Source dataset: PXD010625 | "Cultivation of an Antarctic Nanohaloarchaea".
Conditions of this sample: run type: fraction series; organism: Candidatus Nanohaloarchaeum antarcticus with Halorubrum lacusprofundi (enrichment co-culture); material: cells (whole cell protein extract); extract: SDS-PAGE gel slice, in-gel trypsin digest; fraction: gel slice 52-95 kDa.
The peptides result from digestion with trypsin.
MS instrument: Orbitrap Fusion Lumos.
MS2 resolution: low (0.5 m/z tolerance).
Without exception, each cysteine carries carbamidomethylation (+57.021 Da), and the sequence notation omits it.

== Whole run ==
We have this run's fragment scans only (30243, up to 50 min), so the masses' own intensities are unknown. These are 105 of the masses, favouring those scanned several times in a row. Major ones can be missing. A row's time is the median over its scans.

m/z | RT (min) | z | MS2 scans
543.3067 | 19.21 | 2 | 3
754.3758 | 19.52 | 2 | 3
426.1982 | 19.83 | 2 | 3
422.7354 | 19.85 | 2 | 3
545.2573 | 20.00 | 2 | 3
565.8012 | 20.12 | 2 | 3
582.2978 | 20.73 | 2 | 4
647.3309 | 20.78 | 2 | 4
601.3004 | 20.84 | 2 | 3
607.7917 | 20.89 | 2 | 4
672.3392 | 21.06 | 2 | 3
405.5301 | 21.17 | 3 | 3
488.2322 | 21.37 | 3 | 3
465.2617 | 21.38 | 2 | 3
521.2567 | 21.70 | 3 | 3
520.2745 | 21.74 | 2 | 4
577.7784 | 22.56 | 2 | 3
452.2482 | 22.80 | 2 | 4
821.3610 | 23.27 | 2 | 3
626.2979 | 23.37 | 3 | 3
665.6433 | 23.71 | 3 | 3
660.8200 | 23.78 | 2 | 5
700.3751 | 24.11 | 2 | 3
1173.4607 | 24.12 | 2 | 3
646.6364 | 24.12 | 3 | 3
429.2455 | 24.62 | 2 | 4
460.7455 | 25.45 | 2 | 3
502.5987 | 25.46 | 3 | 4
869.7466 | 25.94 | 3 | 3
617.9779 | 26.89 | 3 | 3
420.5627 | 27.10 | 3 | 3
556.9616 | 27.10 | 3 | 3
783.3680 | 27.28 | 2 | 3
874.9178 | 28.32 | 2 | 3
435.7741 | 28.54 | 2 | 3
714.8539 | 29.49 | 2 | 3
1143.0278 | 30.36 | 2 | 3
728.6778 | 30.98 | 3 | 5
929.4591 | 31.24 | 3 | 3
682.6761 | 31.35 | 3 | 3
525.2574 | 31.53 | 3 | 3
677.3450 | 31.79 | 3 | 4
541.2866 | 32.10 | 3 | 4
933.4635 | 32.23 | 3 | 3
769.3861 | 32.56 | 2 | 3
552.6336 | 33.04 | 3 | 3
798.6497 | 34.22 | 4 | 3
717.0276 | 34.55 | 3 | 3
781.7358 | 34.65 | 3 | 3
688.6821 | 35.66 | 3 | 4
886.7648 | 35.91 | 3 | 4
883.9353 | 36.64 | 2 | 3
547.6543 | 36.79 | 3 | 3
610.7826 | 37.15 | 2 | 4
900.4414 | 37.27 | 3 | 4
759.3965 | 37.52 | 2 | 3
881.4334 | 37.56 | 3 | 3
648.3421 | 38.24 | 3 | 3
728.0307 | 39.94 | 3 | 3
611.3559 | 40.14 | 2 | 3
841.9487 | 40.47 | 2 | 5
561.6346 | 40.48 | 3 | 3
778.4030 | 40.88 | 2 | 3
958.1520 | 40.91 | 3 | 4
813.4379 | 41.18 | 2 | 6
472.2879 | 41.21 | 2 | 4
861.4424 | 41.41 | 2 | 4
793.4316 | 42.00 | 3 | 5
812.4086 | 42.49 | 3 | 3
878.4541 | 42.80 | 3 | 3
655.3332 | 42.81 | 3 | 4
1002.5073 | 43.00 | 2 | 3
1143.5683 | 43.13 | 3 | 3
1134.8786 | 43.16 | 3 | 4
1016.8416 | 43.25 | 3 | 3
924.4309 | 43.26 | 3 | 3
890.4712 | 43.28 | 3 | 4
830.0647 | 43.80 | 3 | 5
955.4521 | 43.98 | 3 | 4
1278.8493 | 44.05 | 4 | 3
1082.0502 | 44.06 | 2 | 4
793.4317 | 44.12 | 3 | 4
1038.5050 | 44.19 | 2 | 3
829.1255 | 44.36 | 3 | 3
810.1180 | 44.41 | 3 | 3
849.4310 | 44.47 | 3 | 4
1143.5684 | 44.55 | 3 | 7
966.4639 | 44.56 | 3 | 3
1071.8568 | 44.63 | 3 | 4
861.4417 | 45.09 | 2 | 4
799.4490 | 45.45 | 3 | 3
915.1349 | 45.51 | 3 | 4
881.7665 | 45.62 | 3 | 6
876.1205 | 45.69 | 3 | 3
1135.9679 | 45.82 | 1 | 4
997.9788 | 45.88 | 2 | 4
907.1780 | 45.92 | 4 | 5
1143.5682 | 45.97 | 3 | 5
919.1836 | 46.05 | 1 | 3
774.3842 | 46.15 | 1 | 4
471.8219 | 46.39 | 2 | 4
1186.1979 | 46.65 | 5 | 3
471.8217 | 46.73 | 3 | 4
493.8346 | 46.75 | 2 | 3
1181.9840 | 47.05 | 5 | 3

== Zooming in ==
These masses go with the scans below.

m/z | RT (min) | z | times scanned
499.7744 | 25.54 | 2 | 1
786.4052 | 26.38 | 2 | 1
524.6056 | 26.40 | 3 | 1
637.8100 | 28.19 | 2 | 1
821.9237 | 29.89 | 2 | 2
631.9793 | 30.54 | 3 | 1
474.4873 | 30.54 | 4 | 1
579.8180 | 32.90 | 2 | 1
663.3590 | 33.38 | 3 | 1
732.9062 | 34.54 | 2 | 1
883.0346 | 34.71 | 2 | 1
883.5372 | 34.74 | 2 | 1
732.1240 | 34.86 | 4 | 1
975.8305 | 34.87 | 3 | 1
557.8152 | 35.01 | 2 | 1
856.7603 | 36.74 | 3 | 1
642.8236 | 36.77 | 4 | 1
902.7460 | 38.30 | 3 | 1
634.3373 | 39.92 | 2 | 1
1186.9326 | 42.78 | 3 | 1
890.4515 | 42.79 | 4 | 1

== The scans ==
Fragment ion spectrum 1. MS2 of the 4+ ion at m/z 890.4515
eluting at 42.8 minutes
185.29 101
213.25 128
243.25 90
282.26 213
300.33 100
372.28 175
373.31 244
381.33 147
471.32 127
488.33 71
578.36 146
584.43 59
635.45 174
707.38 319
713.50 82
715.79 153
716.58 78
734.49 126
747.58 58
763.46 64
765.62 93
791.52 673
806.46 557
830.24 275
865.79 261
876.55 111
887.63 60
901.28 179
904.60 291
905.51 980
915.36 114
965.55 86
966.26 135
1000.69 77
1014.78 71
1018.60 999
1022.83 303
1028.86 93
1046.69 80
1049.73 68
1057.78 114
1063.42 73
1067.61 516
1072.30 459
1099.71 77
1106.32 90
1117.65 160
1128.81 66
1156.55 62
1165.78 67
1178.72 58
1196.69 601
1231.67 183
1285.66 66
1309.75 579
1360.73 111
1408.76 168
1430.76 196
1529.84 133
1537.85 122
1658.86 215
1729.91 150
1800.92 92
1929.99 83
Annotated peaks: 578.36 -> y4, 707.38 -> y5, 806.46 -> y6, 905.51 -> y7, 1018.60 -> y8, 1117.65 -> y9, 1231.67 -> y10, 1360.73 -> y11, 865.79 -> y15^2, 213.25 -> b2, 300.33 -> b3, 635.45 -> b11^2, 915.36 -> b16^2, 887.63 -> y7-H2O, 1000.69 -> y8-H2O, 1099.71 -> y9-H2O, 282.26 -> b3-H2O, 381.33 -> b4-H2O, 185.29 -> a2
First choice: VLSVPYIFPRPDLSEDVEAAENVIVVECNER [firm, 99%]

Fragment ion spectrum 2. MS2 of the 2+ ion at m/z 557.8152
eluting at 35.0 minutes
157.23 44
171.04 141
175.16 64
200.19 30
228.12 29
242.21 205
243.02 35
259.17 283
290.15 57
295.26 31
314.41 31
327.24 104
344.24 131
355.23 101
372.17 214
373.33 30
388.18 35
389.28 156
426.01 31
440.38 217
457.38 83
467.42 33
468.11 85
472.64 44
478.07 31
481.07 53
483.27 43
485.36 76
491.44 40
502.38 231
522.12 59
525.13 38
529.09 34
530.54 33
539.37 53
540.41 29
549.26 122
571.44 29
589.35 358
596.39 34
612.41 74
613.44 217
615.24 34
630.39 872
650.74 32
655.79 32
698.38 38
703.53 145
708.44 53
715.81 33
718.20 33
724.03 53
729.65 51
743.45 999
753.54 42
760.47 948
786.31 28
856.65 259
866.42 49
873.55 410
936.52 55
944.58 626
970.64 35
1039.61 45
Annotated peaks: 175.16 -> y1, 290.15 -> y2, 389.28 -> y3, 502.38 -> y4, 630.39 -> y5, 743.45 -> y6, 856.65 -> y7, 970.64 -> y8, 259.17 -> b3, 372.17 -> b4, 613.44 -> b6, 157.23 -> y1-H2O, 612.41 -> y5-H2O, 242.21 -> b3-NH3, 355.23 -> b4-NH3, 467.42 -> b5-H2O, 596.39 -> b6-NH3, 708.44 -> b7-H2O, 344.24 -> a4, 457.38 -> a5, 373.33 -> b4 13C
First choice: SGNLLQLVDR [firm, 99%]

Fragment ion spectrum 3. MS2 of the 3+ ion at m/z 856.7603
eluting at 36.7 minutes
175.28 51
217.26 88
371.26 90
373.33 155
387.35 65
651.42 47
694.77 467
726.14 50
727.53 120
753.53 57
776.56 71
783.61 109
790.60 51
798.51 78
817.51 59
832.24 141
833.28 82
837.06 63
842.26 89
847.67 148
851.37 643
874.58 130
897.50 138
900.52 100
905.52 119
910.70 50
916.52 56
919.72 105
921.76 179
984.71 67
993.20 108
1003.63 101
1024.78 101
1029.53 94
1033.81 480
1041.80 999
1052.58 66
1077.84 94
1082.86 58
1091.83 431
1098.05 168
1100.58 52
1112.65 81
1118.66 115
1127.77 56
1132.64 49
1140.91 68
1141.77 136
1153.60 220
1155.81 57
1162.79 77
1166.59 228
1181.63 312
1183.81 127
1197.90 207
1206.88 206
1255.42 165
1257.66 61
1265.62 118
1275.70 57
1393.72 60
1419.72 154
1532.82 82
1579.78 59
Annotated peaks: 175.28 -> y1, 727.53 -> y6, 874.58 -> y7, 1003.63 -> y8, 1118.66 -> y9, 694.77 -> y11^2, 1206.88 -> y19^2, 776.56 -> b6, 905.52 -> b7, 1052.58 -> b8, 1181.63 -> b9, 726.14 -> b11^2, 783.61 -> b12^2, 921.76 -> b14^2, 1100.58 -> y9-H2O, 1257.66 -> y10-NH3, 1153.60 -> a9, 1091.83 -> y17^2 or b17^2, 1197.90 -> b19^2 or y19-H2O^2
First choice: RTELFEEFEIRDEFPNEVLR [firm, 98%]

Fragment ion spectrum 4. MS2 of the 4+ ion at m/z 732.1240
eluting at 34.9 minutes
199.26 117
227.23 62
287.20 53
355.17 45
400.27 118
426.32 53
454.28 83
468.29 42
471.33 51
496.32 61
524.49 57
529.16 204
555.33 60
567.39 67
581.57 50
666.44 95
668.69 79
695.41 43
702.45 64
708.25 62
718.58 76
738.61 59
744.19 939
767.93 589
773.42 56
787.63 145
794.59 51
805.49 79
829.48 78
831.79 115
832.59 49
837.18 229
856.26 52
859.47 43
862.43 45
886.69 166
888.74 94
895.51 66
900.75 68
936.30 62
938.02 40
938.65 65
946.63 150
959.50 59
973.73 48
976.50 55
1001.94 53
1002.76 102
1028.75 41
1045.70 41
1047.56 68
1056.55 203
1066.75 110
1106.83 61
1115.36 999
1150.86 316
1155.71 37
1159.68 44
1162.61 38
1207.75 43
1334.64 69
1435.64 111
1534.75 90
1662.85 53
Annotated peaks: 400.27 -> y4, 529.16 -> y5, 666.44 -> y6, 829.48 -> y7, 976.50 -> y8, 1047.56 -> y9, 524.49 -> y9^2, 1162.61 -> y10, 1334.64 -> y12, 1435.64 -> y13, 718.58 -> y13^2, 1534.75 -> y14, 767.93 -> y14^2, 1662.85 -> y15, 831.79 -> y15^2, 888.74 -> y16^2, 938.02 -> y17^2, 973.73 -> y18^2, 1066.75 -> y20^2, 1115.36 -> y21^2, 744.19 -> y21^3, 1150.86 -> y22^2, 227.23 -> b2, 794.59 -> b8, 959.50 -> y8-NH3, 496.32 -> b5-NH3, 787.63 -> b16-H2O^2, 199.26 -> a2, 895.51 -> a9
First choice: ILDGNLAPEGAVLKVTGDDAFYHEGPAR [firm, 99%]

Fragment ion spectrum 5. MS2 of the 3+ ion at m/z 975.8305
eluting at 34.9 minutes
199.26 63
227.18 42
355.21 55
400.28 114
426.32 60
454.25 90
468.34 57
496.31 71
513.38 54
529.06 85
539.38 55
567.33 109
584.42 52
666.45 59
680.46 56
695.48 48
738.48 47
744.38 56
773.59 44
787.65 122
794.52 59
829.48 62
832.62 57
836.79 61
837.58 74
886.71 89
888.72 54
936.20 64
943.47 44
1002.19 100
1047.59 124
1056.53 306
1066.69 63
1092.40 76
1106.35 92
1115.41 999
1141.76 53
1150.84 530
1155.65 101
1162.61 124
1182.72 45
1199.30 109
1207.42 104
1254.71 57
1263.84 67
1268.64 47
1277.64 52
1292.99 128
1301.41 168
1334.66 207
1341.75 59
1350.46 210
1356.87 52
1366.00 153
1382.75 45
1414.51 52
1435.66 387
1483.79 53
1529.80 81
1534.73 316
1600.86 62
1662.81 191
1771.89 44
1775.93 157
The same neutral mass as scan 4, at another charge and at about the same time. The peaks in common include scan 4's y12, y13, y14, y15, y16^2, y20^2, y21^2 and y22^2.
Annotated peaks: 400.28 -> y4, 666.45 -> y6, 829.48 -> y7, 1047.59 -> y9, 1162.61 -> y10, 1277.64 -> y11, 1334.66 -> y12, 1435.66 -> y13, 1534.73 -> y14, 1662.81 -> y15, 1775.93 -> y16, 888.72 -> y16^2, 1002.19 -> y19^2, 1066.69 -> y20^2, 1115.41 -> y21^2, 1150.84 -> y22^2, 1207.42 -> y23^2, 1292.99 -> y25^2, 1350.46 -> y26^2, 227.18 -> b2, 513.38 -> b5, 794.52 -> b8, 1199.30 -> b23^2, 1106.35 -> y21-H2O^2, 1141.76 -> y22-H2O^2, 496.31 -> b5-NH3, 680.46 -> b7-NH3, 787.65 -> b16-H2O^2, 1254.71 -> b24-H2O^2, 199.26 -> a2
First choice: ILDGNLAPEGAVLKVTGDDAFYHEGPAR [firm, 98%]

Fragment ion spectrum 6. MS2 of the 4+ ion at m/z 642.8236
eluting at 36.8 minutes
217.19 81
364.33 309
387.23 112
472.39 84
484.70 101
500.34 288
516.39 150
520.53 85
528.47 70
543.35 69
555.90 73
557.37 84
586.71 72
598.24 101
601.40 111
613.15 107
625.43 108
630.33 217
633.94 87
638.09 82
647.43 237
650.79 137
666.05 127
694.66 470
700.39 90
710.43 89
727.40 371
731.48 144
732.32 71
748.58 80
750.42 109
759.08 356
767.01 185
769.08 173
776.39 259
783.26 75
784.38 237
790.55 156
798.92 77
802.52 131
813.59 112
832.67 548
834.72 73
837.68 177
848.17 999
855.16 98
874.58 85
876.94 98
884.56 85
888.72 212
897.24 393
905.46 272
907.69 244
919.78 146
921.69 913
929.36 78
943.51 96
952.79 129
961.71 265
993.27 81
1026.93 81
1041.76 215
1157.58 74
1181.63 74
Same neutral mass as scan 3, at another charge and at about the same time. Shared peaks include scan 3's b6, b7, b9, b12^2, b14^2, y6, y7 and y11^2.
Annotated peaks: 516.39 -> y4, 630.33 -> y5, 727.40 -> y6, 364.33 -> y6^2, 874.58 -> y7, 638.09 -> y10^2, 694.66 -> y11^2, 759.08 -> y12^2, 832.67 -> y13^2, 897.24 -> y14^2, 961.71 -> y15^2, 500.34 -> b4, 647.43 -> b5, 776.39 -> b6, 905.46 -> b7, 1181.63 -> b9, 783.26 -> b12^2, 848.17 -> b13^2, 921.69 -> b14^2, 1026.93 -> b16^2, 710.43 -> y6-NH3, 387.23 -> b3 or y3
First choice: RTELFEEFEIRDEFPNEVLR [firm, 99%]

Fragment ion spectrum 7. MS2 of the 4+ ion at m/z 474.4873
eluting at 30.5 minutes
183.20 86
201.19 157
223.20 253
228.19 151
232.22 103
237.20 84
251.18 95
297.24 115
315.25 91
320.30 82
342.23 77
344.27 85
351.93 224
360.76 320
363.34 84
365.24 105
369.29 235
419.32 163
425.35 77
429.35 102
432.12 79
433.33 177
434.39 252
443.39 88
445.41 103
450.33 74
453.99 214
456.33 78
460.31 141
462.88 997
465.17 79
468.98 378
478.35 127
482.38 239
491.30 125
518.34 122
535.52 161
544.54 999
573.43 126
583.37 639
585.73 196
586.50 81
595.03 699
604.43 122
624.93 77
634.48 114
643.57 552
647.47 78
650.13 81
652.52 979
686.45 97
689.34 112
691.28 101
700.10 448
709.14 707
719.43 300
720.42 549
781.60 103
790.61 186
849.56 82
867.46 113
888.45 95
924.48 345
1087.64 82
Annotated peaks: 232.22 -> y2, 369.29 -> y3, 482.38 -> y4, 583.37 -> y5, 720.42 -> y6, 360.76 -> y6^2, 867.46 -> y7, 434.39 -> y7^2, 924.48 -> y8, 462.88 -> y8^2, 1087.64 -> y9, 544.54 -> y9^2, 595.03 -> y10^2, 652.52 -> y11^2, 709.14 -> y12^2, 790.61 -> y13^2, 228.19 -> b2, 315.25 -> b3, 478.35 -> b4, 465.17 -> y4-NH3, 425.35 -> y7-H2O^2, 781.60 -> y13-H2O^2, 297.24 -> b3-H2O, 460.31 -> b4-H2O, 573.43 -> b5-H2O, 689.34 -> b6-NH3, 647.47 -> b11-H2O^2, 450.33 -> a4
First choice: LNSYLDTYGFHTIHGR picked at isotope +1 [firm, 99%]

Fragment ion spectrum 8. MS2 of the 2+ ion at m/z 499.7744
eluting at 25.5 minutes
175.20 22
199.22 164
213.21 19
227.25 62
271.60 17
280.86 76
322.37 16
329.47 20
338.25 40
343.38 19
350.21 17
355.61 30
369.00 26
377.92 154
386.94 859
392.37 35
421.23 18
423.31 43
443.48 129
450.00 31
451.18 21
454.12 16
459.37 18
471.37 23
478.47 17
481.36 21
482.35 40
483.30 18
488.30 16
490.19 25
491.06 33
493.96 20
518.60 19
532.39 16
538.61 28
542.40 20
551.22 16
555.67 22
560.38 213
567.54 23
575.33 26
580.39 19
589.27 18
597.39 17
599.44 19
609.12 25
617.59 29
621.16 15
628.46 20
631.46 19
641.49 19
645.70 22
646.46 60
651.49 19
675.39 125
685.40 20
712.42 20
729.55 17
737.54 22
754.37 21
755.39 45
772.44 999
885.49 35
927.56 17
Annotated peaks: 175.20 -> y1, 423.31 -> y3, 560.38 -> y4, 280.86 -> y4^2, 675.39 -> y5, 338.25 -> y5^2, 772.44 -> y6, 386.94 -> y6^2, 885.49 -> y7, 443.48 -> y7^2, 227.25 -> b2, 754.37 -> y6-H2O, 755.39 -> y6-NH3, 377.92 -> y6-H2O^2, 199.22 -> a2
First choice: ILPDHTFR [firm, 98%]

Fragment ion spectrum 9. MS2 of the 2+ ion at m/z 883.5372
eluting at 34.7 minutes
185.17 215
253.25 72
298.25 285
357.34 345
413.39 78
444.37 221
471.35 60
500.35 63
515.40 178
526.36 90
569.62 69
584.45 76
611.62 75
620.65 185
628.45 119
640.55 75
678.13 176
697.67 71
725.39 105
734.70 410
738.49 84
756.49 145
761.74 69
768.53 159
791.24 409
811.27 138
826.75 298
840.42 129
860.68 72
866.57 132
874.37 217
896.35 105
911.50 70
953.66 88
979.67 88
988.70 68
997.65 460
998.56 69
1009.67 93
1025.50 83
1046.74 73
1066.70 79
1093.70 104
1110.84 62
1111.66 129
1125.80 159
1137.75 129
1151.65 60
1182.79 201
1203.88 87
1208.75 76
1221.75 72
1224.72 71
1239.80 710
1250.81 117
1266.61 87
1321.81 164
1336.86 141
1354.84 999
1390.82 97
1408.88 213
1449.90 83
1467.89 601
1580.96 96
Annotated peaks: 357.34 -> y3, 444.37 -> y4, 515.40 -> y5, 628.45 -> y6, 756.49 -> y7, 997.65 -> y9, 1125.80 -> y10, 1182.79 -> y11, 1239.80 -> y12, 620.65 -> y12^2, 1354.84 -> y13, 678.13 -> y13^2, 1467.89 -> y14, 734.70 -> y14^2, 1580.96 -> y15, 791.24 -> y15^2, 826.75 -> y16^2, 185.17 -> b2, 298.25 -> b3, 526.36 -> b5, 640.55 -> b7, 768.53 -> b8, 1009.67 -> b10, 1137.75 -> b11, 569.62 -> b11^2, 1250.81 -> b12, 1321.81 -> b13, 1408.88 -> b14, 738.49 -> y7-H2O, 866.57 -> y8-H2O, 979.67 -> y9-H2O, 1221.75 -> y12-H2O, 1336.86 -> y13-H2O, 1449.90 -> y14-H2O, 1390.82 -> b14-H2O, 874.37 -> p-H2O^2, 998.56 -> y9 13C
First choice: IAILDGGKLQQIASPLK picked at isotope +1 [firm, 99%]

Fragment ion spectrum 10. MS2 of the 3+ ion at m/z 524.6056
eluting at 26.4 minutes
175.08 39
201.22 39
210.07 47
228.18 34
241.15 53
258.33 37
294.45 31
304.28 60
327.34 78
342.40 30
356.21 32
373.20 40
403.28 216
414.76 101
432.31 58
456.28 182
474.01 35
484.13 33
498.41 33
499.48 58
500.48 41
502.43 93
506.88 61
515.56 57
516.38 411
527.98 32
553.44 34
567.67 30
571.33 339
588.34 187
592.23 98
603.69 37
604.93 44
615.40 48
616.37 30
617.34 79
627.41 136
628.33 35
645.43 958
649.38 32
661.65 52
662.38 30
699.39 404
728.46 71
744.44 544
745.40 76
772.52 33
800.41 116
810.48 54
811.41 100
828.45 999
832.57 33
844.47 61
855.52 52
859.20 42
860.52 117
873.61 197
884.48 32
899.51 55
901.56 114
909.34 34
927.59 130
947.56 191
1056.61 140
Annotated peaks: 175.08 -> y1, 304.28 -> y2, 403.28 -> y3, 516.38 -> y4, 645.43 -> y5, 744.44 -> y6, 873.61 -> y7, 228.18 -> b2, 327.34 -> b3, 456.28 -> b4, 571.33 -> b5, 828.45 -> b7, 414.76 -> b7^2, 927.59 -> b8, 1056.61 -> b9, 498.41 -> y4-H2O, 627.41 -> y5-H2O, 855.52 -> y7-H2O, 810.48 -> b7-H2O, 811.41 -> b7-NH3, 800.41 -> a7, 699.39 -> b6 or b12^2, 628.33 -> y5-H2O 13C, 745.40 -> y6 13C
First choice: RAVEDQEVEIVER [firm, 99%]

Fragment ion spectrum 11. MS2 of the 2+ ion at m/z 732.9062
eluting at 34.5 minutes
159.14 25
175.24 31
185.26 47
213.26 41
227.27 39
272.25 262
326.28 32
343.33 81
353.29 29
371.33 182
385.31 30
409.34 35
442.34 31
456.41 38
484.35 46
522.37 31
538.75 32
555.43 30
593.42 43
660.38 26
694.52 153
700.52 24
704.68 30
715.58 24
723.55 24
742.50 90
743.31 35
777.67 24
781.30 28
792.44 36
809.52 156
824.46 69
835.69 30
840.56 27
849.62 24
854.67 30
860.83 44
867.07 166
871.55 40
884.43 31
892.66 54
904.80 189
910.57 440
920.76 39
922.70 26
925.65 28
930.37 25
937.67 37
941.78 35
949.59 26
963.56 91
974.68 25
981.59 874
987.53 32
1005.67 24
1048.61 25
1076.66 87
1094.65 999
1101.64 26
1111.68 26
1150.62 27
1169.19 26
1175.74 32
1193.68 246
Annotated peaks: 175.24 -> y1, 409.34 -> y3, 522.37 -> y4, 593.42 -> y5, 694.52 -> y6, 809.52 -> y7, 910.57 -> y8, 981.59 -> y9, 1094.65 -> y10, 1193.68 -> y11, 159.14 -> b2, 272.25 -> b3, 371.33 -> b4, 484.35 -> b5, 555.43 -> b6, 792.44 -> y7-NH3, 963.56 -> y9-H2O, 1076.66 -> y10-H2O, 1175.74 -> y11-H2O, 353.29 -> b4-H2O, 925.65 -> b10-H2O, 343.33 -> a4, 456.41 -> a5
First choice: SALVIATDTALYAR [firm, 99%]

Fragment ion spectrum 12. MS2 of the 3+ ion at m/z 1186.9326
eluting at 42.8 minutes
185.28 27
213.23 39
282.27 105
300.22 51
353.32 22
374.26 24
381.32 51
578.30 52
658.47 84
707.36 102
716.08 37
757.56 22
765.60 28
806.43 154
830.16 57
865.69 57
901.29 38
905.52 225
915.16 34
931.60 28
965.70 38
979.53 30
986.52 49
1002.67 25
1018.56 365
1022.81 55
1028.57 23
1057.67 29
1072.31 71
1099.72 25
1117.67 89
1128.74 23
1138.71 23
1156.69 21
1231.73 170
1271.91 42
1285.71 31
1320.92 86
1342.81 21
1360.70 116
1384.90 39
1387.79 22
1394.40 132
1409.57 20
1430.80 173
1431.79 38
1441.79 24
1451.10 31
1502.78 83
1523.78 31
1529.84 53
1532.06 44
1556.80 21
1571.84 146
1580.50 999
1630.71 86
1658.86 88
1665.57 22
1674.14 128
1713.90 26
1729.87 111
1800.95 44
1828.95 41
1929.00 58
The same neutral mass as scan 1, in a different charge state and at about the same time. Shared peaks include that scan's y4, y5, y6, y7, y8, y9, y10 and y11.
Annotated peaks: 578.30 -> y4, 707.36 -> y5, 806.43 -> y6, 905.52 -> y7, 1018.56 -> y8, 1117.67 -> y9, 1231.73 -> y10, 1360.70 -> y11, 1502.78 -> y13, 1320.92 -> y23^2, 1394.40 -> y24^2, 1580.50 -> y27^2, 1630.71 -> y28^2, 1674.14 -> y29^2, 213.23 -> b2, 300.22 -> b3, 1384.90 -> b12, 1099.72 -> y9-H2O, 1342.81 -> y11-H2O, 1441.79 -> y25-H2O^2, 282.27 -> b3-H2O, 381.32 -> b4-H2O, 185.28 -> a2
First choice: VLSVPYIFPRPDLSEDVEAAENVIVVECNER [firm, 99%]

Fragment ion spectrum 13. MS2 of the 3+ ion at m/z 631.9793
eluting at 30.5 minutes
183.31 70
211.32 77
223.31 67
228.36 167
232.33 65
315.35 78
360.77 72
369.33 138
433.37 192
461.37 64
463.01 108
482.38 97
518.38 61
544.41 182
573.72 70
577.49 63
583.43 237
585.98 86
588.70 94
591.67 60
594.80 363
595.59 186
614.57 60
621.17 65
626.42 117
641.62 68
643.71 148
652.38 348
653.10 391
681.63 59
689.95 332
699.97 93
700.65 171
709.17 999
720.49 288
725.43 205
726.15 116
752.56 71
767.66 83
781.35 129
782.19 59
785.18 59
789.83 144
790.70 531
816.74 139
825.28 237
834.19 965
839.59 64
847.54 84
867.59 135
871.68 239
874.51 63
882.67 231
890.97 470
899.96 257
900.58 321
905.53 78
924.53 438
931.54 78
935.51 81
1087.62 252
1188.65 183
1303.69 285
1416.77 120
Annotated peaks: 232.33 -> y2, 369.33 -> y3, 482.38 -> y4, 583.43 -> y5, 720.49 -> y6, 360.77 -> y6^2, 867.59 -> y7, 924.53 -> y8, 463.01 -> y8^2, 1087.62 -> y9, 544.41 -> y9^2, 1188.65 -> y10, 594.80 -> y10^2, 1303.69 -> y11, 652.38 -> y11^2, 1416.77 -> y12, 709.17 -> y12^2, 790.70 -> y13^2, 834.19 -> y14^2, 890.97 -> y15^2, 315.35 -> b3, 585.98 -> y10-H2O^2, 699.97 -> y12-H2O^2, 211.32 -> b2-NH3, 461.37 -> b4-NH3, 626.42 -> p-H2O^3
First choice: LNSYLDTYGFHTIHGR [firm, 99%]

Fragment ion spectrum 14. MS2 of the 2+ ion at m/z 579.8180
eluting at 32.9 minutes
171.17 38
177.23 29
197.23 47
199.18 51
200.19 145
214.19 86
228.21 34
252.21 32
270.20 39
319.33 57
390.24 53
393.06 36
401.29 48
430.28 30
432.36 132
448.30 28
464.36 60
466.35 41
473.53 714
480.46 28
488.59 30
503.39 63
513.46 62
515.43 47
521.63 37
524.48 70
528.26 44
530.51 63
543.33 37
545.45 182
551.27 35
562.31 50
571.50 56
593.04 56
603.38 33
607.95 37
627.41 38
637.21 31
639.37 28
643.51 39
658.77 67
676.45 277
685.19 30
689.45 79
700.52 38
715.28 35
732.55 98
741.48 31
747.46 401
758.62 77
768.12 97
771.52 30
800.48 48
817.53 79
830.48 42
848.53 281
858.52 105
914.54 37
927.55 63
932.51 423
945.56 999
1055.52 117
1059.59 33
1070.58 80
Annotated peaks: 319.33 -> y3, 432.36 -> y4, 545.45 -> y5, 676.45 -> y6, 747.46 -> y7, 848.53 -> y8, 945.56 -> y9, 473.53 -> y9^2, 1059.59 -> y10, 214.19 -> b2, 830.48 -> y8-H2O, 197.23 -> b2-NH3, 466.35 -> b5-NH3
First choice: VNPTAMILSGR [firm, 99%]

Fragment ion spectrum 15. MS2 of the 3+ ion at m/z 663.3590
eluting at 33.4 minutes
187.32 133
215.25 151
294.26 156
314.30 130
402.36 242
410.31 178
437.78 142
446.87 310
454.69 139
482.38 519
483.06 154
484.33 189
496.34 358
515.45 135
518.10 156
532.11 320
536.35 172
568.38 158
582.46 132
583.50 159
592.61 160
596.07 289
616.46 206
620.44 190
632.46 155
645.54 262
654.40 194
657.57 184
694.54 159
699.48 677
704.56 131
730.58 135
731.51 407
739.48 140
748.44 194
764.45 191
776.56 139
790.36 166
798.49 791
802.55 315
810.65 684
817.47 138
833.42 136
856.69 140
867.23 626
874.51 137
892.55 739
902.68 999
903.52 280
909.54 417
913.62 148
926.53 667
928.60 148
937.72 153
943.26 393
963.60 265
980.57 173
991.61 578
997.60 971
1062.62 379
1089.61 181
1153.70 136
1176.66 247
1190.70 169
Annotated peaks: 294.26 -> y2, 536.35 -> y4, 699.48 -> y5, 798.49 -> y6, 926.53 -> y7, 997.60 -> y8, 1153.70 -> y10, 410.31 -> b4, 620.44 -> b6, 748.44 -> b8, 892.55 -> b10, 446.87 -> b10^2, 991.61 -> b11, 496.34 -> b11^2, 1062.62 -> b12, 532.11 -> b12^2, 1190.70 -> b13, 596.07 -> b13^2, 645.54 -> b14^2, 909.54 -> y7-NH3, 980.57 -> y8-NH3, 568.38 -> y10-H2O^2, 817.47 -> b9-H2O, 874.51 -> b10-H2O, 437.78 -> b10-H2O^2, 657.57 -> p-H2O^3
First choice: SKGHPLGASGVAQVYEIFK [firm, 99%]

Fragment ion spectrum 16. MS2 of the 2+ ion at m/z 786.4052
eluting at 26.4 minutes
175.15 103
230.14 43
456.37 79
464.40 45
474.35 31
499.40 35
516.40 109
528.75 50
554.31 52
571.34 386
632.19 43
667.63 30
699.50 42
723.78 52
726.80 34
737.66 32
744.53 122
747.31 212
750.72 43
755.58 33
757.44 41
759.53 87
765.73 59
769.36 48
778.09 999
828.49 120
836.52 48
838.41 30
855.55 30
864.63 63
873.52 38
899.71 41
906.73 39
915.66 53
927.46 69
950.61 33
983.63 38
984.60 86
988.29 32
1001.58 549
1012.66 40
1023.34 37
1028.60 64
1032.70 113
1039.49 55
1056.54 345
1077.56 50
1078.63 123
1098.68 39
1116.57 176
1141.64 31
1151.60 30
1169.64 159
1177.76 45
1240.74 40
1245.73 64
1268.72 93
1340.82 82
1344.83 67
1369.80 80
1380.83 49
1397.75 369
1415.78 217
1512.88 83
Same neutral mass as scan 10, at another charge and at about the same time. The peaks in common include scan 10's b5, b7, b8, b9, y1, y4, y6 and y7.
Annotated peaks: 175.15 -> y1, 516.40 -> y4, 744.53 -> y6, 873.52 -> y7, 1001.58 -> y8, 1116.57 -> y9, 1245.73 -> y10, 1344.83 -> y11, 1415.78 -> y12, 456.37 -> b4, 571.34 -> b5, 828.49 -> b7, 927.46 -> b8, 1056.54 -> b9, 1169.64 -> b10, 1268.72 -> b11, 1397.75 -> b12, 499.40 -> y4-NH3, 855.55 -> y7-H2O, 983.63 -> y8-H2O, 984.60 -> y8-NH3, 1098.68 -> y9-H2O, 554.31 -> b5-NH3, 1039.49 -> b9-NH3, 1151.60 -> b10-H2O, 1380.83 -> b12-NH3, 1028.60 -> a9, 1141.64 -> a10, 1240.74 -> a11, 1369.80 -> a12
First choice: RAVEDQEVEIVER [firm, 99%]

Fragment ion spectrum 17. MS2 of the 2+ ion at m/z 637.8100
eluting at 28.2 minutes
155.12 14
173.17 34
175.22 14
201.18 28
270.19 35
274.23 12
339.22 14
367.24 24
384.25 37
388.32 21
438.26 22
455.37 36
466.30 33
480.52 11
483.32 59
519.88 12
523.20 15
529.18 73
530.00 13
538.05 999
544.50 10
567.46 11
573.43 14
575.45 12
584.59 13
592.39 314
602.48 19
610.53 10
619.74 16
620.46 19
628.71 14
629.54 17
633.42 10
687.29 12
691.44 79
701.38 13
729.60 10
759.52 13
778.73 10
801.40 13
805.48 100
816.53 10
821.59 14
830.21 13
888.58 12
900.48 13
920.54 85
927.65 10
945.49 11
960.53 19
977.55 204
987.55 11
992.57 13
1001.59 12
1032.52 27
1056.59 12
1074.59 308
Annotated peaks: 388.32 -> y3, 592.39 -> y5, 691.44 -> y6, 805.48 -> y7, 920.54 -> y8, 977.55 -> y9, 1074.59 -> y10, 538.05 -> y10^2, 201.18 -> b2, 173.17 -> a2, 270.19 -> a3
First choice: AEPGDNVGFNVR [firm, 99%]

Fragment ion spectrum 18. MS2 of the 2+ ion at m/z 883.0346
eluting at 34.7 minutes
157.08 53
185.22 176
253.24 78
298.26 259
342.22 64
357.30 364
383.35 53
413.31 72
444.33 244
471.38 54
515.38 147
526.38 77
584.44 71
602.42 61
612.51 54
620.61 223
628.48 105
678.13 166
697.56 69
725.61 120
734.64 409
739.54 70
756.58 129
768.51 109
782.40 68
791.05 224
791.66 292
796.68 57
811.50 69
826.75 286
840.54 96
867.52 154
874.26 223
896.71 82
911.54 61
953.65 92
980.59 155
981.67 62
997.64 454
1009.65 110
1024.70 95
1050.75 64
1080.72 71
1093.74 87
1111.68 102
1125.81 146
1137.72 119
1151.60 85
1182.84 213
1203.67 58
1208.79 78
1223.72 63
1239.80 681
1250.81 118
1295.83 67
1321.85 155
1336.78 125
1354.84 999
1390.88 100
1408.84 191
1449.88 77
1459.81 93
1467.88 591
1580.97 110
Annotated peaks: 357.30 -> y3, 444.33 -> y4, 515.38 -> y5, 628.48 -> y6, 756.58 -> y7, 997.64 -> y9, 1125.81 -> y10, 1182.84 -> y11, 1239.80 -> y12, 620.61 -> y12^2, 1354.84 -> y13, 678.13 -> y13^2, 1467.88 -> y14, 734.64 -> y14^2, 1580.97 -> y15, 791.05 -> y15^2, 826.75 -> y16^2, 185.22 -> b2, 298.26 -> b3, 526.38 -> b5, 768.51 -> b8, 1009.65 -> b10, 1137.72 -> b11, 1250.81 -> b12, 1321.85 -> b13, 1408.84 -> b14, 739.54 -> y7-NH3, 867.52 -> y8-NH3, 980.59 -> y9-NH3, 1336.78 -> y13-H2O, 1449.88 -> y14-H2O, 725.61 -> y14-H2O^2, 1390.88 -> b14-H2O, 157.08 -> a2, 383.35 -> a4, 612.51 -> a7, 874.26 -> p-H2O^2
First choice: IAILDGGKLQQIASPLK [firm, 99%]

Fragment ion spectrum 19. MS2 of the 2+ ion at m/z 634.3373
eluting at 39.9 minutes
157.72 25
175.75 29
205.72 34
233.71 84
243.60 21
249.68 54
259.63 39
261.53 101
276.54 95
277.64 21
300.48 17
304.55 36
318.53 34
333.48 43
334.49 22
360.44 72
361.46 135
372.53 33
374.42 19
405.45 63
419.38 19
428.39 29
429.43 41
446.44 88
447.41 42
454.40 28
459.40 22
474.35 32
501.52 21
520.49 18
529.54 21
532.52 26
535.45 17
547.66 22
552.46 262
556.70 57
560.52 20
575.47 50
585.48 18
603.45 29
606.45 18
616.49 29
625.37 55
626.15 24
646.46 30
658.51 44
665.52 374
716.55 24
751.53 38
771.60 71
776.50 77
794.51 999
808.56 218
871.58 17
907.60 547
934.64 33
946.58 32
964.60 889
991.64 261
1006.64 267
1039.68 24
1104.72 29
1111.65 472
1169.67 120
Annotated peaks: 405.45 -> y3, 552.46 -> y4, 665.52 -> y5, 794.51 -> y6, 907.60 -> y7, 454.40 -> y7^2, 964.60 -> y8, 1111.65 -> y9, 361.46 -> b4, 474.35 -> b5, 603.45 -> b6, 716.55 -> b7, 776.50 -> y6-H2O, 946.58 -> y8-H2O, 585.48 -> b6-H2O, 446.44 -> a5, 575.47 -> a6, 276.54 -> y2 or a3
First choice: GVFGIELFETR [firm, 99%]

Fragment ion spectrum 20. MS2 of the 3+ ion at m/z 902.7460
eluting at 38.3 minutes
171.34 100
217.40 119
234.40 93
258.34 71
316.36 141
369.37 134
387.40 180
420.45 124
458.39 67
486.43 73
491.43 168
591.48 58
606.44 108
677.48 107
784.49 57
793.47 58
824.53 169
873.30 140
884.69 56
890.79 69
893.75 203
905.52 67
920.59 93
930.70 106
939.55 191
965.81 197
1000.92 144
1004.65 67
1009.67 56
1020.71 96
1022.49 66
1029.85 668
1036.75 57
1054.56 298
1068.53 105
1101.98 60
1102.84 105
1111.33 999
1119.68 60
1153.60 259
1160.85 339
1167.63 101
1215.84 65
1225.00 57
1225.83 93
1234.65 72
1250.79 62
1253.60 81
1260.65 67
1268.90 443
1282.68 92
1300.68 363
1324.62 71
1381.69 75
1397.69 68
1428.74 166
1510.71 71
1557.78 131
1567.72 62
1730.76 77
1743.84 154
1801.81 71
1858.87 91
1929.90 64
Annotated peaks: 234.40 -> y2, 420.45 -> y3, 491.43 -> y4, 606.44 -> y5, 677.48 -> y6, 824.53 -> y7, 939.55 -> y8, 1054.56 -> y9, 1153.60 -> y10, 1300.68 -> y11, 1428.74 -> y12, 1557.78 -> y13, 1743.84 -> y15, 1858.87 -> y16, 1929.90 -> y17, 965.81 -> y17^2, 1000.92 -> y18^2, 1029.85 -> y19^2, 1111.33 -> y20^2, 1160.85 -> y21^2, 1268.90 -> y23^2, 171.34 -> b2, 258.34 -> b3, 387.40 -> b4, 486.43 -> b5, 884.69 -> b17^2, 1282.68 -> y11-H2O, 369.37 -> b4-H2O, 1260.65 -> b13-H2O, 458.39 -> a5, 1020.71 -> b11 or y19-H2O^2
First choice: AVSEVYGAADGEEKFVDDFADAWSK [firm, 99%]

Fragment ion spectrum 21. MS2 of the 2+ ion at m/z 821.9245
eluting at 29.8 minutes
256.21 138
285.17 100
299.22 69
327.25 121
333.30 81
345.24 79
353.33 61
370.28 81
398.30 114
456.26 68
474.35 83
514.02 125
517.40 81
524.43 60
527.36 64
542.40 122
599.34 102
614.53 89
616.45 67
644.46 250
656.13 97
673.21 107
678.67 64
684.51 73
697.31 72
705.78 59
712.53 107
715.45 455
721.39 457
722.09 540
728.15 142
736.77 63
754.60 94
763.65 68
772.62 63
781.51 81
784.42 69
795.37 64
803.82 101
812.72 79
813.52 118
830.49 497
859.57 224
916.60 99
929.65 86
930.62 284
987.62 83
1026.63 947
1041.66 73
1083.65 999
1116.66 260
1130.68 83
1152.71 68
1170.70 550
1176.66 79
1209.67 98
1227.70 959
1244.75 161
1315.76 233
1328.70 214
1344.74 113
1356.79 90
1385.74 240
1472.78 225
Annotated peaks: 345.24 -> y3, 474.35 -> y4, 644.46 -> y6, 715.45 -> y7, 830.49 -> y8, 929.65 -> y9, 1026.63 -> y10, 514.02 -> y10^2, 1083.65 -> y11, 1170.70 -> y12, 1227.70 -> y13, 614.53 -> y13^2, 1328.70 -> y14, 1385.74 -> y15, 1472.78 -> y16, 772.62 -> y17^2, 256.21 -> y2-H2O, 327.25 -> y3-H2O, 1152.71 -> y12-H2O, 1209.67 -> y13-H2O, 656.13 -> y14-H2O^2, 684.51 -> y15-H2O^2, 728.15 -> y16-H2O^2, 763.65 -> y17-H2O^2, 398.30 -> b5-H2O, 599.34 -> b8-H2O, 795.37 -> b10-H2O, 542.40 -> b7-H2O or y11^2
First choice: VASGTGSGPVDAGLEAVR [firm, 99%]

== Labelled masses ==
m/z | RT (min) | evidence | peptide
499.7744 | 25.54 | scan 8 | ILPDHTFR
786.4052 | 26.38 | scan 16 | RAVEDQEVEIVER
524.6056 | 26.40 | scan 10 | RAVEDQEVEIVER
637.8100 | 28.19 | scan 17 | AEPGDNVGFNVR
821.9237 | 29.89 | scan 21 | VASGTGSGPVDAGLEAVR
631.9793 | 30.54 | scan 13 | LNSYLDTYGFHTIHGR
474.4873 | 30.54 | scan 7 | LNSYLDTYGFHTIHGR picked at isotope +1
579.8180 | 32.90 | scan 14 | VNPTAMILSGR
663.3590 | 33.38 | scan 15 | SKGHPLGASGVAQVYEIFK
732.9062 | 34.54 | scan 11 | SALVIATDTALYAR
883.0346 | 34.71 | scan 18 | IAILDGGKLQQIASPLK
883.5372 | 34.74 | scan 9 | IAILDGGKLQQIASPLK picked at isotope +1
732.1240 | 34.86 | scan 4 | ILDGNLAPEGAVLKVTGDDAFYHEGPAR
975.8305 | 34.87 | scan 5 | ILDGNLAPEGAVLKVTGDDAFYHEGPAR
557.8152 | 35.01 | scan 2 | SGNLLQLVDR
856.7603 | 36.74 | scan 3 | RTELFEEFEIRDEFPNEVLR
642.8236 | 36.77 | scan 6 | RTELFEEFEIRDEFPNEVLR
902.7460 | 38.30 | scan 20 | AVSEVYGAADGEEKFVDDFADAWSK
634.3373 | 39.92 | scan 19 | GVFGIELFETR
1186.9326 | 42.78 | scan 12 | VLSVPYIFPRPDLSEDVEAAENVIVVECNER
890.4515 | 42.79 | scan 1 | VLSVPYIFPRPDLSEDVEAAENVIVVECNER